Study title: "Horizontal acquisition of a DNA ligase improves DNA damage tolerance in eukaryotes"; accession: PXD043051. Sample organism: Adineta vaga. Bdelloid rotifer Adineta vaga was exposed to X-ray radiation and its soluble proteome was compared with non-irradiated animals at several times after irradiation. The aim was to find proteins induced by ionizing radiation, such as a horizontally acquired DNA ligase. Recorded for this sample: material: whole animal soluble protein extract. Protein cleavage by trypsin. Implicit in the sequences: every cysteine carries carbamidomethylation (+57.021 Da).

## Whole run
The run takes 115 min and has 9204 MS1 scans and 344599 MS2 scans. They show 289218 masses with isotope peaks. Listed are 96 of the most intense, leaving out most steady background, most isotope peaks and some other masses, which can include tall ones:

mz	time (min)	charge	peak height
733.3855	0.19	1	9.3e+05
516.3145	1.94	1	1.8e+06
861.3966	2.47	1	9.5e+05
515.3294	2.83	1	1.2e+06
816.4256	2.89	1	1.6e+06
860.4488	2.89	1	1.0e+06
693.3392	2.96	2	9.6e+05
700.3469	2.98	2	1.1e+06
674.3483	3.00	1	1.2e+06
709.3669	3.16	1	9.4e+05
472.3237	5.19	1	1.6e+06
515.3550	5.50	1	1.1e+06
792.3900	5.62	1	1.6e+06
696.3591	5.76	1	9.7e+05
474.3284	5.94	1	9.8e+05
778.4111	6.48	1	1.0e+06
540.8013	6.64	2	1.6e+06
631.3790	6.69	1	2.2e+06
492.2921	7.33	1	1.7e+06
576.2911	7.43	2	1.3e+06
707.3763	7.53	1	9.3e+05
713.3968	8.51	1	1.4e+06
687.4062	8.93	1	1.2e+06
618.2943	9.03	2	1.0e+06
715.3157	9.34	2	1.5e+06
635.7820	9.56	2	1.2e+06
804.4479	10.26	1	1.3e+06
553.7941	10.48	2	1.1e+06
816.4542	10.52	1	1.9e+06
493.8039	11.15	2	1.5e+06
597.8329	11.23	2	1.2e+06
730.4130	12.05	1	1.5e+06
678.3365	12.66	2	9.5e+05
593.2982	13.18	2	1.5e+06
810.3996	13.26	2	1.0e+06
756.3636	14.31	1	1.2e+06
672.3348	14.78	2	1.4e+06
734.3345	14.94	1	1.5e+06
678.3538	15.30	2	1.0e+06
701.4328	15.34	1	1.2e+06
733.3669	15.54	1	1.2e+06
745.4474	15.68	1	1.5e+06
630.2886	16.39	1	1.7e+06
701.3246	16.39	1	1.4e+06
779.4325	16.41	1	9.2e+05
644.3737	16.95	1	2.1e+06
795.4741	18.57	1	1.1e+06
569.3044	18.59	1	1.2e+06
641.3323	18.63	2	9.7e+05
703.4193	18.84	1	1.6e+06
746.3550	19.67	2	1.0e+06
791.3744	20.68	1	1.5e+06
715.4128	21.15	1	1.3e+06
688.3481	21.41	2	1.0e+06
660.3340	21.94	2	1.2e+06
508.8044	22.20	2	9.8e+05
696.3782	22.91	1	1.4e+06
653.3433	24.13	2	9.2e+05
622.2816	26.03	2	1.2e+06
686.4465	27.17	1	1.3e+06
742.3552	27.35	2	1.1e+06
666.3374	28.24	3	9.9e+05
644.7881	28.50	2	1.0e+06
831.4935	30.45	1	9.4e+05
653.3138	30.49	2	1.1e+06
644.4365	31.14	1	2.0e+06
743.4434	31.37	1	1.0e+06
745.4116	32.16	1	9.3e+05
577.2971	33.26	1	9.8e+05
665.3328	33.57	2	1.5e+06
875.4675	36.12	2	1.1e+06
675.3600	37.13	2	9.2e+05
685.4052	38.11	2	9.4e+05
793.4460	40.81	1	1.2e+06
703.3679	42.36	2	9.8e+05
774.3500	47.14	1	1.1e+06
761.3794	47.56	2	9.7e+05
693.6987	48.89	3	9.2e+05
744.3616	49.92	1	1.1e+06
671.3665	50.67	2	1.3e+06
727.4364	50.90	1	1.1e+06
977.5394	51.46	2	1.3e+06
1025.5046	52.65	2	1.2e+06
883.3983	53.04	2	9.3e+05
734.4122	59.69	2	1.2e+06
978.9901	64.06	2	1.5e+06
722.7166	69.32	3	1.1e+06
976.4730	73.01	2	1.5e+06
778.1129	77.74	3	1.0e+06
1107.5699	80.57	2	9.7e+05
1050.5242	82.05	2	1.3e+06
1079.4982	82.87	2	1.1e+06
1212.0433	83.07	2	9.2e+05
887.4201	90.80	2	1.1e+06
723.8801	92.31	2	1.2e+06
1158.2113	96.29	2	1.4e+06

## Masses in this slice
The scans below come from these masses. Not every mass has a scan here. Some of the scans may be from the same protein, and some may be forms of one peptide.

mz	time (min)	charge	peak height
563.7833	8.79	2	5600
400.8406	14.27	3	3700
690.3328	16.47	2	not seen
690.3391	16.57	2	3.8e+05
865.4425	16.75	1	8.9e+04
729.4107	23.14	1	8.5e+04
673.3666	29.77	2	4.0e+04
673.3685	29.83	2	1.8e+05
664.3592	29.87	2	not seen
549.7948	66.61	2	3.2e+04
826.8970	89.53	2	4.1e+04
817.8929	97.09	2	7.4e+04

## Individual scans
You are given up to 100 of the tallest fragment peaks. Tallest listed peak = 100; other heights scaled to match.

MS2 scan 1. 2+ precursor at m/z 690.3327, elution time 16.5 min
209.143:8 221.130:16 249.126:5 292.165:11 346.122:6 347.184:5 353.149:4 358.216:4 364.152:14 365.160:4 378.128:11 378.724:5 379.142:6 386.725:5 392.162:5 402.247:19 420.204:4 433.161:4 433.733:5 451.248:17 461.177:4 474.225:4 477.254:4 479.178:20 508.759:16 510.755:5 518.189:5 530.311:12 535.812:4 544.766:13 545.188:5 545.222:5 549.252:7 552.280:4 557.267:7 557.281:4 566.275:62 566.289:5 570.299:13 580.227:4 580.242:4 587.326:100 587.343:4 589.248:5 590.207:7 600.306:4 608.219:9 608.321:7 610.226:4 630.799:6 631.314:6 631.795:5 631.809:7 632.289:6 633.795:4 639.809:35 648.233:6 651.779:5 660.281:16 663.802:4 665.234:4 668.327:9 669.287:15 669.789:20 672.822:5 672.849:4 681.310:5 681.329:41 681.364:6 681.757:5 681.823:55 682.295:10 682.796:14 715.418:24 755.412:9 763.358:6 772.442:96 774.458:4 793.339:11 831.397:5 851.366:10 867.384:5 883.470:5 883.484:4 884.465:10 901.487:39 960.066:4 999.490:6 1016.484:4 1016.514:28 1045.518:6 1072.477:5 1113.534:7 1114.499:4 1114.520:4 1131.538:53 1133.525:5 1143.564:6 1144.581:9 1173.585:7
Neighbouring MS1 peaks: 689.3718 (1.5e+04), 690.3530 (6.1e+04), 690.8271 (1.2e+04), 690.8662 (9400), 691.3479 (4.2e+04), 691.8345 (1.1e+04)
Annotation: y4+ = 530.311; y5+ +G = 587.326; y6+ +K = 715.418; y6++ = 358.216; y7+ +G = 772.442; y7++ = 386.725; y8+ +E = 901.487; y8++ = 451.248; y9+ +D = 1016.514; y9++ = 508.759; y10+ +D = 1131.538; y10++ = 566.275; y11++ +F = 639.809; b2+ +TF = 249.126; b3+ +D = 364.152; b4+ +D = 479.178; b5+ +E = 608.219; b6+ +G = 665.234; b7+ +K = 793.339; y5-NH3+ = 570.299; y7-NH3+ = 755.412; y8-H2O+ = 883.470; y8-NH3+ = 884.465; y9-NH3+ = 999.490; y10-H2O+ = 1113.534; y10-NH3+ = 1114.520; y10-H2O++ = 557.267; y11-H2O++ = 630.799; b5-H2O+ = 590.207; a2+ = 221.130; a5+ = 580.227; precursor-H2O++ = 681.329; precursor-NH3++ = 681.823; internal-FDD = 378.128
Leading candidate: TFDDEGKGNLNR(me) 0.65; or something unlisted 0.35

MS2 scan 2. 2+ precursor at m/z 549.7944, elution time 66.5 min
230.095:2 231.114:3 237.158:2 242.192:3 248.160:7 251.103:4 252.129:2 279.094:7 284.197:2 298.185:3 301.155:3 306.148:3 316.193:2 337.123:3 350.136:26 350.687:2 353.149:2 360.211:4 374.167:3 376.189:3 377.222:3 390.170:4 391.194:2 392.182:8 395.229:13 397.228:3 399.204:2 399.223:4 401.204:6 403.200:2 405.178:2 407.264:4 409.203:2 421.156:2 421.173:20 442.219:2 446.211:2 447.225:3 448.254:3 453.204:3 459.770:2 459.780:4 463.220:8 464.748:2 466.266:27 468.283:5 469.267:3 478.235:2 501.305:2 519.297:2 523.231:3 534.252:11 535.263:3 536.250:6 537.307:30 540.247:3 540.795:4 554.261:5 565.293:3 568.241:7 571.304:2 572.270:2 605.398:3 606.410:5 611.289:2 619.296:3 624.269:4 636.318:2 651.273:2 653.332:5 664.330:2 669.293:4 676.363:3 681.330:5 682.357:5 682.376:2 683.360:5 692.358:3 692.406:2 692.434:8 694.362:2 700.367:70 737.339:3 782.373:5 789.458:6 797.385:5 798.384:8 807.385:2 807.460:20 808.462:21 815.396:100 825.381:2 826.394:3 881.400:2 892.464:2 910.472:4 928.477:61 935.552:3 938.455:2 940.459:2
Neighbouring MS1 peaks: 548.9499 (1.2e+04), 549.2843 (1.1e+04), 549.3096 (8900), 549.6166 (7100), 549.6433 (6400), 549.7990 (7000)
Annotation: y2+ +TK = 248.160; y3+ +F = 395.229; y4+ +A = 466.266; y5+ +A = 537.307; y6+ +Y = 700.367; y6++ = 350.687; y7+ +D = 815.396; y8+ +L = 928.477; b3+ +GLL = 284.197; b4+ +D = 399.223; y3-H2O+ = 377.222; y4-H2O+ = 448.254; y5-H2O+ = 519.297; y6-H2O+ = 682.357; y7-H2O+ = 797.385; y8-H2O+ = 910.472; precursor-H2O++ = 540.795; internal-DYA = 350.136; internal-AAFT = 391.194; internal-LDY = 392.182; internal-DYAA = 421.173; internal-LDYA = 463.220
Leading candidate: GLLDYAAFTK 0.99

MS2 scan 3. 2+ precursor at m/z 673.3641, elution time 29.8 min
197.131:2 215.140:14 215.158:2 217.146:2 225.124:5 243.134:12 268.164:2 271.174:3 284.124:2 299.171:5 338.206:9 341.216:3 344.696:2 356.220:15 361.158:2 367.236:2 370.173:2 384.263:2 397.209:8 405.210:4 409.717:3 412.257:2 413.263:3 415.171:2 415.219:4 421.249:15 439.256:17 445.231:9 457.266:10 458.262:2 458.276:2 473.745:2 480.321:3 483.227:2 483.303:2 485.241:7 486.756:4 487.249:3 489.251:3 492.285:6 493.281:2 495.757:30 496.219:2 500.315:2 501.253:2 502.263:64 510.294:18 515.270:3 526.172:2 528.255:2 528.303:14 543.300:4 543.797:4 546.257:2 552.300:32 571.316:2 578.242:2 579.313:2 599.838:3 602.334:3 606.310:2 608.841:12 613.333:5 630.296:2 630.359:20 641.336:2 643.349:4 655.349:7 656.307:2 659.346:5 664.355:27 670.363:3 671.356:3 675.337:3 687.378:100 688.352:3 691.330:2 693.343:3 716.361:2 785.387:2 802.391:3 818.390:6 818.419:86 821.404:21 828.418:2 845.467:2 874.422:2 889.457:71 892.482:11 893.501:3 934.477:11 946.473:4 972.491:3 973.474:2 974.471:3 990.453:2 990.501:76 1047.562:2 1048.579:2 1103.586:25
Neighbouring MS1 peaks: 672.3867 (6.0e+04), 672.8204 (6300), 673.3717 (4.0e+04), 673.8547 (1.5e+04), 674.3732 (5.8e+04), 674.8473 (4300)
Annotation: y3+ +TER = 405.210; y4+ +P = 502.263; y5+ +K = 630.359; y6+ +G = 687.378; y7+ +M = 818.419; y7++ = 409.717; y8+ +A = 889.457; y8++ = 445.231; y9+ +T = 990.501; y9++ = 495.757; y10+ +L = 1103.586; y10++ = 552.300; y11++ +L = 608.841; b2+ +EL = 243.134; b3+ +L = 356.220; b4+ +T = 457.266; b5+ +A = 528.303; b6+ +M = 659.346; b7+ +G = 716.361; y4-NH3+ = 485.241; y5-NH3+ = 613.333; y9-H2O+ = 972.491; y9-NH3+ = 973.474; y9-H2O++ = 486.756; y9-NH3++ = 487.249; y11-H2O++ = 599.838; b2-H2O+ = 225.124; b3-H2O+ = 338.206; b4-H2O+ = 439.256; b5-H2O+ = 510.294; b6-H2O+ = 641.336; a2+ = 215.140; precursor-H2O++ = 664.355; internal-TAMG = 361.158
Leading candidate: ELLTAMGKPTER 0.99

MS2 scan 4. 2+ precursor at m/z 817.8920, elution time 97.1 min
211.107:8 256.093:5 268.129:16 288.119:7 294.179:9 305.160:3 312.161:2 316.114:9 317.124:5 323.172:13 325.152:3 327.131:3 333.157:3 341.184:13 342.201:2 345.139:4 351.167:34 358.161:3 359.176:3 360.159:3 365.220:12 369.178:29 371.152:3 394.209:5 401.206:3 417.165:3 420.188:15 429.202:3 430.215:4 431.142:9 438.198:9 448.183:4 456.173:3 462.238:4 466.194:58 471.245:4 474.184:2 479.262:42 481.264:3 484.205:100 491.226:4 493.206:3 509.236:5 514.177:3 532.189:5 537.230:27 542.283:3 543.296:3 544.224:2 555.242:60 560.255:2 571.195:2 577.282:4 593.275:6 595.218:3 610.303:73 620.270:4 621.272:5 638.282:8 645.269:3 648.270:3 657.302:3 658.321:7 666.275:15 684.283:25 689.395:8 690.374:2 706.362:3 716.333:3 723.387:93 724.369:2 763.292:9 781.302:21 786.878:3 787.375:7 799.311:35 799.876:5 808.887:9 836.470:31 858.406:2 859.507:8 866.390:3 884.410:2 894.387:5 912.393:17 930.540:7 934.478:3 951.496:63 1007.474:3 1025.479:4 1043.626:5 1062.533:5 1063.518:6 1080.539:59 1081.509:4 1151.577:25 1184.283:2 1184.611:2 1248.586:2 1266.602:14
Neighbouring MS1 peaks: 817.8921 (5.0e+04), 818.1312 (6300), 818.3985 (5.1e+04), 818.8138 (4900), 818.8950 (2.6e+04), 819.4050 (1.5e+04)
Annotation: y2+ +FK = 294.179; y3+ +A = 365.220; y4+ +N = 479.262; y5+ +M = 610.303; y6+ +L = 723.387; y7+ +I = 836.470; y8+ +D = 951.496; y9+ +E = 1080.539; y10+ +A = 1151.577; y11+ +D = 1266.602; b2+ +LN(-nh3) = 211.107; b3+ +G = 268.129; b4+ +T = 369.178; b5+ +D = 484.205; b6+ +A = 555.242; b7+ +E = 684.283; b8+ +D = 799.311; b9+ +I = 912.393; b10+ +L = 1025.479; y4-NH3+ = 462.238; y5-NH3+ = 593.275; y6-NH3+ = 706.362; y8-NH3+ = 934.478; y9-H2O+ = 1062.533; y9-NH3+ = 1063.518; y11-H2O+ = 1248.586; b4-H2O+ = 351.167; b5-H2O+ = 466.194; b6-H2O+ = 537.230; b7-H2O+ = 666.275; b8-H2O+ = 781.302; b9-H2O+ = 894.387; b10-H2O+ = 1007.474; a4+ = 341.184; precursor-H2O++ = 808.887; internal-N(-nh3)GT = 256.093; internal-TDA = 288.119; internal-DAE = 316.114; internal-NAF = 333.157; internal-DIL = 342.201; internal-GTDA = 345.139; internal-EDI = 358.161; internal-LMN = 359.176; internal-TDAE = 417.165; internal-AEDI = 429.202; internal-LMNA = 430.215; internal-DAED = 431.142; internal-EDIL = 471.245
Leading candidate: LN(-nh3)GTDAEDILMNAFK 0.70; or something unlisted 0.30

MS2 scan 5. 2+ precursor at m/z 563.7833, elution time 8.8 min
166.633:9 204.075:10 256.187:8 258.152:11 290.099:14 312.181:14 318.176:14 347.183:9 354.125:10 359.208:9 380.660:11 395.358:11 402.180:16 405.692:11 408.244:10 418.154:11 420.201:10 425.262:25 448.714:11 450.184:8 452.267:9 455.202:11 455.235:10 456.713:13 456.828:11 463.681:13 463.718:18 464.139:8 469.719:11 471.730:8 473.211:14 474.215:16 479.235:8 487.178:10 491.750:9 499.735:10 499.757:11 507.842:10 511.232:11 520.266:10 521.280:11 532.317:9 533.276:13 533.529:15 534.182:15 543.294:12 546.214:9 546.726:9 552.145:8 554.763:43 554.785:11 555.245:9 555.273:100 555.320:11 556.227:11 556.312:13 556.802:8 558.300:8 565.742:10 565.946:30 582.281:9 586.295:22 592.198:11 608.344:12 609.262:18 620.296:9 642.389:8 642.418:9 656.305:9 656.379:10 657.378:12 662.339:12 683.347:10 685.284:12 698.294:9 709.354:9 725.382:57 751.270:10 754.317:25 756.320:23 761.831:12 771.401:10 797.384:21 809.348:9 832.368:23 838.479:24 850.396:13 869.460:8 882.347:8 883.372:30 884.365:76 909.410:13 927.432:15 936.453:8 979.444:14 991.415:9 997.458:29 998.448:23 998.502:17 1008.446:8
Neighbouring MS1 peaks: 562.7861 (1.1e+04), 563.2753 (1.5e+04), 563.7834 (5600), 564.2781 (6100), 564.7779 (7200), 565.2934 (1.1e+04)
Annotation: y2+ +HR = 312.181; y3+ +L = 425.262; y5+ +YH = 725.382; y6+ +L = 838.479; y7+ +C = 998.502; y7++ = 499.757; b3+ +QCL = 402.180; b5-NH3+ = 685.284; b6-H2O+ = 797.384; precursor-H2O++ = 554.785; precursor-NH3++ = 555.273
Leading candidate: QCLYHLHR 0.50; or something unlisted 0.50

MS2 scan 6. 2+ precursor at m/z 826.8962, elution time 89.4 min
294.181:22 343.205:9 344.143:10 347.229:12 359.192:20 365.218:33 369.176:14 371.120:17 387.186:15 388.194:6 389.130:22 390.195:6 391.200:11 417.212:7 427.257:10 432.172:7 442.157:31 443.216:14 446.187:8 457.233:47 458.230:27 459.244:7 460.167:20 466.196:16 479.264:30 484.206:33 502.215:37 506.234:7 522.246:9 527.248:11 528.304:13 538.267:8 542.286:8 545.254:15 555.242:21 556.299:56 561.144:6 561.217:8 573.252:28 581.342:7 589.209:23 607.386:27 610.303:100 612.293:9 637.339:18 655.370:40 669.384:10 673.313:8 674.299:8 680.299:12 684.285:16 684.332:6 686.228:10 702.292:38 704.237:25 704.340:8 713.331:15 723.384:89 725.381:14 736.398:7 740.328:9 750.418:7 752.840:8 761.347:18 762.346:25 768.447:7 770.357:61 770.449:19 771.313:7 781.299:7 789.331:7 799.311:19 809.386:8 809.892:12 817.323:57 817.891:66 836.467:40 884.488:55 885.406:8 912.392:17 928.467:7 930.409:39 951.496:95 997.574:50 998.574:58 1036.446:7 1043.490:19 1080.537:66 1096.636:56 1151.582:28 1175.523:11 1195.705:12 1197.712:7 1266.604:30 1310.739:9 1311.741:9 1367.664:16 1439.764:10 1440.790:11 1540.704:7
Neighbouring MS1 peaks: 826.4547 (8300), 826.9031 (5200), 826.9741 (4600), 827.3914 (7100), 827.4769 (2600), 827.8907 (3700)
Annotation: y2+ +FK = 294.181; y3+ +A = 365.218; y4+ +N = 479.264; y5+ +M = 610.303; y6+ +L = 723.384; y7+ +I = 836.467; y8+ +D = 951.496; y9+ +E = 1080.537; y10+ +A = 1151.582; y11+ +D = 1266.604; y12+ +T = 1367.664; y12++ = 684.332; y14++ +N(deam)G = 770.357; b4+ = 387.186; b5+ +D = 502.215; b6+ +A = 573.252; b7+ +E = 702.292; b8+ +D = 817.323; b9+ +I = 930.409; b10+ +L = 1043.490; y13-NH3++ = 704.340; y14-H2O++ = 761.347; b4-H2O+ = 369.176; b5-H2O+ = 484.206; b6-H2O+ = 555.242; b7-H2O+ = 684.285; b8-H2O+ = 799.311; b9-H2O+ = 912.392; a4+ = 359.192; a6+ = 545.254; a7+ = 674.299; a8+ = 789.331; precursor-H2O++ = 817.891; internal-N(deam)GTD = 389.130
Leading candidate: LN(deam)GTDAEDILMNAFK 0.90

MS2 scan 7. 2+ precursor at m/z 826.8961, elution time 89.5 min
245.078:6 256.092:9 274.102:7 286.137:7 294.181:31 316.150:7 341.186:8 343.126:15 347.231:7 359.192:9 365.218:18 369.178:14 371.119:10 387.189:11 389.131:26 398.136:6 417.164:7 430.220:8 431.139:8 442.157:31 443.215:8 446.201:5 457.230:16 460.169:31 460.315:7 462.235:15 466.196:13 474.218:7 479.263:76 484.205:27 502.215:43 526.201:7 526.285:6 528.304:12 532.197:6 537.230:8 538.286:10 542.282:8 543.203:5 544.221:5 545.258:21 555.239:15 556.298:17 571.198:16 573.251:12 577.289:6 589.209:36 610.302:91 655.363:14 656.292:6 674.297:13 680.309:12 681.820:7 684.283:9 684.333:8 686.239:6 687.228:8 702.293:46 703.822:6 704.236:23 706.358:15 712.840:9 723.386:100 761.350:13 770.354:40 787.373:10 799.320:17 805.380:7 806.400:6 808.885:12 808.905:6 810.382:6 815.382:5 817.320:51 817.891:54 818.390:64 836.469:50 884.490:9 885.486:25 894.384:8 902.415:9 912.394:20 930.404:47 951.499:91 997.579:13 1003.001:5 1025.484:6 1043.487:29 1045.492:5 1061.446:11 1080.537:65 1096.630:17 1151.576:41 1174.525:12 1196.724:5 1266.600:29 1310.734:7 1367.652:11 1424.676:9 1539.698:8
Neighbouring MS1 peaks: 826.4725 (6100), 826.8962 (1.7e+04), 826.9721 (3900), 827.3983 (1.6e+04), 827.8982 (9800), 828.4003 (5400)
The same precursor as scan 6 and at about the same time. Shared peaks include that scan's y7+, y8+, y9+, y10+, y11+, y12+, y12++ and y14++.
Annotation: y2+ +FK = 294.181; y3+ +A = 365.218; y4+ +N = 479.263; y5+ +M = 610.302; y6+ +L = 723.386; y7+ +I = 836.469; y8+ +D = 951.499; y9+ +E = 1080.537; y10+ +A = 1151.576; y11+ +D = 1266.600; y12+ +T = 1367.652; y12++ = 684.333; y13+ +G = 1424.676; y13++ = 712.840; y14+ +N(deam) = 1539.698; y14++ = 770.354; b3+ +LN(deam)G = 286.137; b4+ +T = 387.189; b5+ +D = 502.215; b6+ +A = 573.251; b7+ +E = 702.293; b8+ +D = 817.320; b9+ +I = 930.404; b10+ +L = 1043.487; b11+ +M = 1174.525; y4-NH3+ = 462.235; y6-NH3+ = 706.358; y14-H2O++ = 761.350; b4-H2O+ = 369.178; b5-H2O+ = 484.205; b6-H2O+ = 555.239; b7-H2O+ = 684.283; b9-H2O+ = 912.394; b10-H2O+ = 1025.484; a4+ = 359.192; a5+ = 474.218; a6+ = 545.258; a7+ = 674.297; a9+ = 902.415; precursor-H2O++ = 817.891; precursor-NH3++ = 818.390; internal-ED = 245.078; internal-N(deam)GT-H2O = 256.092; internal-N(deam)GT = 274.102; internal-N(deam)GTD = 389.131; internal-TDAE = 417.164; internal-DAED = 431.139
Leading candidate: LN(deam)GTDAEDILMNAFK 0.99

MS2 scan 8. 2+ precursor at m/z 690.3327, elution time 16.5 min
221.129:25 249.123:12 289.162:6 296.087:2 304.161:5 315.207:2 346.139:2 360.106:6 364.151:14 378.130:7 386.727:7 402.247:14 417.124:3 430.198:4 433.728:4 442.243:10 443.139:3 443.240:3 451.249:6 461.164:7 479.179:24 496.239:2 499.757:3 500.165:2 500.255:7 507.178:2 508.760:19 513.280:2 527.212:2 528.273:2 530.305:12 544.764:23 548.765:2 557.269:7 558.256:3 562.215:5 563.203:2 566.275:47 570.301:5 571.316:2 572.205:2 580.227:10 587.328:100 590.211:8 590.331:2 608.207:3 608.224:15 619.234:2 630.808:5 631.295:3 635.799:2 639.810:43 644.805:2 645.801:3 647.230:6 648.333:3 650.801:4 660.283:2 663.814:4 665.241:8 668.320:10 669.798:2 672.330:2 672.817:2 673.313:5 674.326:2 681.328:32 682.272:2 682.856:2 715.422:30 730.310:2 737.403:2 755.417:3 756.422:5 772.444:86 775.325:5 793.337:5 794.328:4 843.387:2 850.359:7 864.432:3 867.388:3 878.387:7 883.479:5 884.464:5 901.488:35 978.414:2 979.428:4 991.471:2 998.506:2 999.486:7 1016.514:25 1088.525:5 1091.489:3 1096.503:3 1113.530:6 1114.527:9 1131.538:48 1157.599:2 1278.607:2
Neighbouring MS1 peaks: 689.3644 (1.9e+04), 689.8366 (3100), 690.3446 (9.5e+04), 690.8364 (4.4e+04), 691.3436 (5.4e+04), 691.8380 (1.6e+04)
Annotation: -
Leading candidate: no confident match

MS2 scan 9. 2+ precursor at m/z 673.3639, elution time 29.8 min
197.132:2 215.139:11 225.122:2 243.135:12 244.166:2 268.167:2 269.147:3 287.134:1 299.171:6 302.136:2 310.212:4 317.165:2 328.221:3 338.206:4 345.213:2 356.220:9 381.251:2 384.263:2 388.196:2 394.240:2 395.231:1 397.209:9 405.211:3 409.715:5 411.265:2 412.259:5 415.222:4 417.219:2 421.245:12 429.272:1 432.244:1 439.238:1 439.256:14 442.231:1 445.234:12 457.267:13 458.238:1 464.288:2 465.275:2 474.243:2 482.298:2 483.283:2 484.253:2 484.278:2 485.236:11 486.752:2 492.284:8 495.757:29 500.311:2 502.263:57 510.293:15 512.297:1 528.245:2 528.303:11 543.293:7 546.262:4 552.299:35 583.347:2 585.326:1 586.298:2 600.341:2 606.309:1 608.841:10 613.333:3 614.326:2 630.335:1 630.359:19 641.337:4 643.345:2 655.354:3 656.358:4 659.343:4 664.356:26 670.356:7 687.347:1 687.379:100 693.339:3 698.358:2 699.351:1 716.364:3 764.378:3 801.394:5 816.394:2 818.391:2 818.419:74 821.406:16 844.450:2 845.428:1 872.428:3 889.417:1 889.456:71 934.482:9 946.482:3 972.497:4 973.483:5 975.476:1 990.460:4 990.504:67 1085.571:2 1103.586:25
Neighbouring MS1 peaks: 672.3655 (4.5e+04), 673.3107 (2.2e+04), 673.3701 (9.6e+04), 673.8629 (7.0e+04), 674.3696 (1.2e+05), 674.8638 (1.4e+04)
Same precursor as scan 3 and at about the same time. Shared peaks include that scan's y7++, y8+, y8++, y9+, y9++, y10+, y10++ and y11++.
Annotation: y3+ +TER = 405.211; y4+ +P = 502.263; y5+ +K = 630.359; y6+ +G = 687.379; y7+ +M = 818.419; y7++ = 409.715; y8+ +A = 889.456; y8++ = 445.234; y9+ +T = 990.504; y9++ = 495.757; y10+ +L = 1103.586; y10++ = 552.299; y11++ +L = 608.841; b2+ +EL = 243.135; b3+ +L = 356.220; b4+ +T = 457.267; b5+ +A = 528.303; b6+ +M = 659.343; b7+ +G = 716.364; y2-NH3+ = 287.134; y4-H2O+ = 484.253; y4-NH3+ = 485.236; y5-NH3+ = 613.333; y6-NH3+ = 670.356; y7-NH3+ = 801.394; y8-NH3+ = 872.428; y9-H2O+ = 972.497; y9-NH3+ = 973.483; y9-H2O++ = 486.752; y10-H2O+ = 1085.571; y10-H2O++ = 543.293; b2-H2O+ = 225.122; b3-H2O+ = 338.206; b4-H2O+ = 439.256; b5-H2O+ = 510.293; b6-H2O+ = 641.337; b7-H2O+ = 698.358; a2+ = 215.139; a3+ = 328.221; a4+ = 429.272; a5+ = 500.311; precursor-H2O++ = 664.356; internal-MGK = 317.165; internal-LTAM = 417.219
Leading candidate: ELLTAMGKPTER 0.99

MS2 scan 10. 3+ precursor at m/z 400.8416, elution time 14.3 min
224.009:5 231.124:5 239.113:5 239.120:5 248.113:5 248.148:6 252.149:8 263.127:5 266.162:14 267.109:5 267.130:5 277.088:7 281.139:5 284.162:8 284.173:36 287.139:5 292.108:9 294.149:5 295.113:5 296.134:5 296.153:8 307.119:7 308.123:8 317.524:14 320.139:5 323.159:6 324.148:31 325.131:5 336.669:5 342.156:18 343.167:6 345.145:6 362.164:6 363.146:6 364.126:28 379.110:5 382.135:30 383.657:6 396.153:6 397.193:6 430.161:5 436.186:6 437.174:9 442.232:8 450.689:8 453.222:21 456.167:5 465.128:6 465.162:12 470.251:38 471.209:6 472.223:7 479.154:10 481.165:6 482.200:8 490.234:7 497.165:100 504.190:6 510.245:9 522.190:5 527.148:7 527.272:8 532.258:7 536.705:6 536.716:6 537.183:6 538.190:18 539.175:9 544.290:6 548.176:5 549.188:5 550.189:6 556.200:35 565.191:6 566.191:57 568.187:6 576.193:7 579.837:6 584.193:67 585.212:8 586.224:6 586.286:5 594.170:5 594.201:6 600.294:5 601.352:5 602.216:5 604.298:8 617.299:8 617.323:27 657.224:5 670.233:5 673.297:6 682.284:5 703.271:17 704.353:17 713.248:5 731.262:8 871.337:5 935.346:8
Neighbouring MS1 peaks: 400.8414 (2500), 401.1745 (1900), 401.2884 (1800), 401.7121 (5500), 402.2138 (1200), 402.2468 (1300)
Annotation: y2+ +HK = 284.173; y3+ +W = 470.251; y4+ +F = 617.323; y5+ +S = 704.353; b2+ +HE = 267.109; b3+ +D = 382.135; b4+ +D = 497.165; b5+ +S = 584.193; b6+ +F = 731.262; y2-H2O+ = 266.162; y3-NH3+ = 453.222; y4-NH3+ = 600.294; b3-H2O+ = 364.126; b4-H2O+ = 479.154; b5-H2O+ = 566.191; b6-H2O+ = 713.248; a2+ = 239.113; a5+ = 556.200; a6+ = 703.271; internal-WH-CO = 296.153; internal-WH = 324.148; internal-DDSF = 465.162
Leading candidate: HEDDSFWHK 0.99

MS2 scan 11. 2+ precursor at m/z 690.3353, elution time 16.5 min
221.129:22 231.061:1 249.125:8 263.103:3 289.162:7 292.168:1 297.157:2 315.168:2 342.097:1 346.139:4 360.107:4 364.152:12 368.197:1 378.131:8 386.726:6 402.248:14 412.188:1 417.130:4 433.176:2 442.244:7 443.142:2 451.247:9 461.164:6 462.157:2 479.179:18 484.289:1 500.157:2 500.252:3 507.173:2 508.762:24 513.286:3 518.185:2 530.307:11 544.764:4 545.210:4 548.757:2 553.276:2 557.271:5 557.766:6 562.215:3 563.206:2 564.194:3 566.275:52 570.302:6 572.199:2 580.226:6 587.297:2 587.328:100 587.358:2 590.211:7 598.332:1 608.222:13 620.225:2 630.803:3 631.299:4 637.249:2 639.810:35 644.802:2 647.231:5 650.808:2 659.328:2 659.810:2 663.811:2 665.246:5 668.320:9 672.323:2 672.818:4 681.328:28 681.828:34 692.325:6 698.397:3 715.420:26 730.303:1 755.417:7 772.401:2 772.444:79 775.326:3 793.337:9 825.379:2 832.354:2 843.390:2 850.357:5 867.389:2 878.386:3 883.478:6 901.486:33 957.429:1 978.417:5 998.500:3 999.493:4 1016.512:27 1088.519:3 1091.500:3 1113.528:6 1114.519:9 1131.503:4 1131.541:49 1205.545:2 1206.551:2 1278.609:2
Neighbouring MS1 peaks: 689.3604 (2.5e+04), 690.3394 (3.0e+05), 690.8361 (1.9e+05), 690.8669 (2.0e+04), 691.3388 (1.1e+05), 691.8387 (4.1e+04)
Annotation: -
Leading candidate: unassigned

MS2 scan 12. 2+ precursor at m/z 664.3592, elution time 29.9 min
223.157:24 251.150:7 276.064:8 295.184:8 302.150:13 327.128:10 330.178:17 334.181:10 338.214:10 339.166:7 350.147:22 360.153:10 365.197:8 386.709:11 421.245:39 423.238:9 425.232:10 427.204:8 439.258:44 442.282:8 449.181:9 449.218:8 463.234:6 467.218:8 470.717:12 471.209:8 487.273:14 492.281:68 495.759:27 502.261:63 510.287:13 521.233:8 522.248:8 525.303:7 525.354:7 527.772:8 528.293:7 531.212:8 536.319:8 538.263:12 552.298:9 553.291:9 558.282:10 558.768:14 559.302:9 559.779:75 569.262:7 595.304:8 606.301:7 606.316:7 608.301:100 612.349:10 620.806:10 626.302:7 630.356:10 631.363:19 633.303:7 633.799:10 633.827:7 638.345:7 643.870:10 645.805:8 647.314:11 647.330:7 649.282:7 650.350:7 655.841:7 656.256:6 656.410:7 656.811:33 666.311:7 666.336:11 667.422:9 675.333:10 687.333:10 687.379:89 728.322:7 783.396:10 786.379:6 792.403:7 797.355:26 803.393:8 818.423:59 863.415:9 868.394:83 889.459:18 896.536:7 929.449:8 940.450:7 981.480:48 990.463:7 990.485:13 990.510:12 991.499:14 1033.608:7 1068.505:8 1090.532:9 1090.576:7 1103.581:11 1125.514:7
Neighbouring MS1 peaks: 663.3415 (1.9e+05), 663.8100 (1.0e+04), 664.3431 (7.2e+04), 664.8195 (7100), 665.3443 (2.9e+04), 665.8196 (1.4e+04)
Relative to scan 9, the neutral mass is about 18.01 Da lighter. Shared peaks include that scan's y5+, y6+, y7+, y8+, y9+, y9++, y10+ and y10++. Shifted by that mass: that scan's b3+ to 338.214, b4+ to 439.258, b5+ to 510.287.
Annotation: y4+ = 502.261; y5+ +K = 630.356; y6+ +G = 687.379; y7+ +M = 818.423; y8+ +A = 889.459; y9+ +T = 990.510; y9++ = 495.759; y10+ +L = 1103.581; y10++ = 552.298; b3+ +(pyro)-ELL = 338.214; b4+ +T = 439.258; b5+ +A = 510.287; y5-H2O+ = 612.349; b4-H2O+ = 421.245; b5-H2O+ = 492.281; precursor-NH3++ = 655.841
Leading candidate: (pyro)-ELLTAMGKPTER 0.70; or something unlisted 0.30

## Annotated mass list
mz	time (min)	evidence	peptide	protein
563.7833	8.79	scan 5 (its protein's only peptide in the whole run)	QCLYHLHR (only a guess)	Mediator of RNA polymerase II transcription subunit 16 central helical bridge domain-containing protein (A0A813U0Y0), if the peptide is right (rests on one peptide)
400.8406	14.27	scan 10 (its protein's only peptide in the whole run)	HEDDSFWHK	Ubiquitin carboxyl-terminal hydrolase MINDY (A0A814AJX9) (rests on one peptide)
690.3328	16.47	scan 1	TFDDEGKGNLNR(me) (uncertain)	EF-hand domain-containing protein (A0A813T690), if the peptide is right
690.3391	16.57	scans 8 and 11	no label	-
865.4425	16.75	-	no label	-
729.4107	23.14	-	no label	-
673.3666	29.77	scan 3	ELLTAMGKPTER	EF-hand domain-containing protein (A0A813T690)
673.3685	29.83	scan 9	ELLTAMGKPTER	EF-hand domain-containing protein (A0A813T690)
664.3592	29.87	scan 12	(pyro)-ELLTAMGKPTER (uncertain)	EF-hand domain-containing protein (A0A813T690), if the peptide is right
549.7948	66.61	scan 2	GLLDYAAFTK	EF-hand domain-containing protein (A0A813T690)
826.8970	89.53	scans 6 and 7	LN(deam)GTDAEDILMNAFK	EF-hand domain-containing protein (A0A813T690)
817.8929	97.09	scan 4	LN(-nh3)GTDAEDILMNAFK (uncertain)	EF-hand domain-containing protein (A0A813T690), if the peptide is right

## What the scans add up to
- Scans 2, 3, 6, 7 and 9: 3 peptides of EF-hand domain-containing protein (EDS130_LOCUS5275, A0A813T690, Adineta ricciae). These scans cover residues 89-103, 120-131 and 150-159 of its 169 residues. Scans 1, 4 and 12 may belong here too.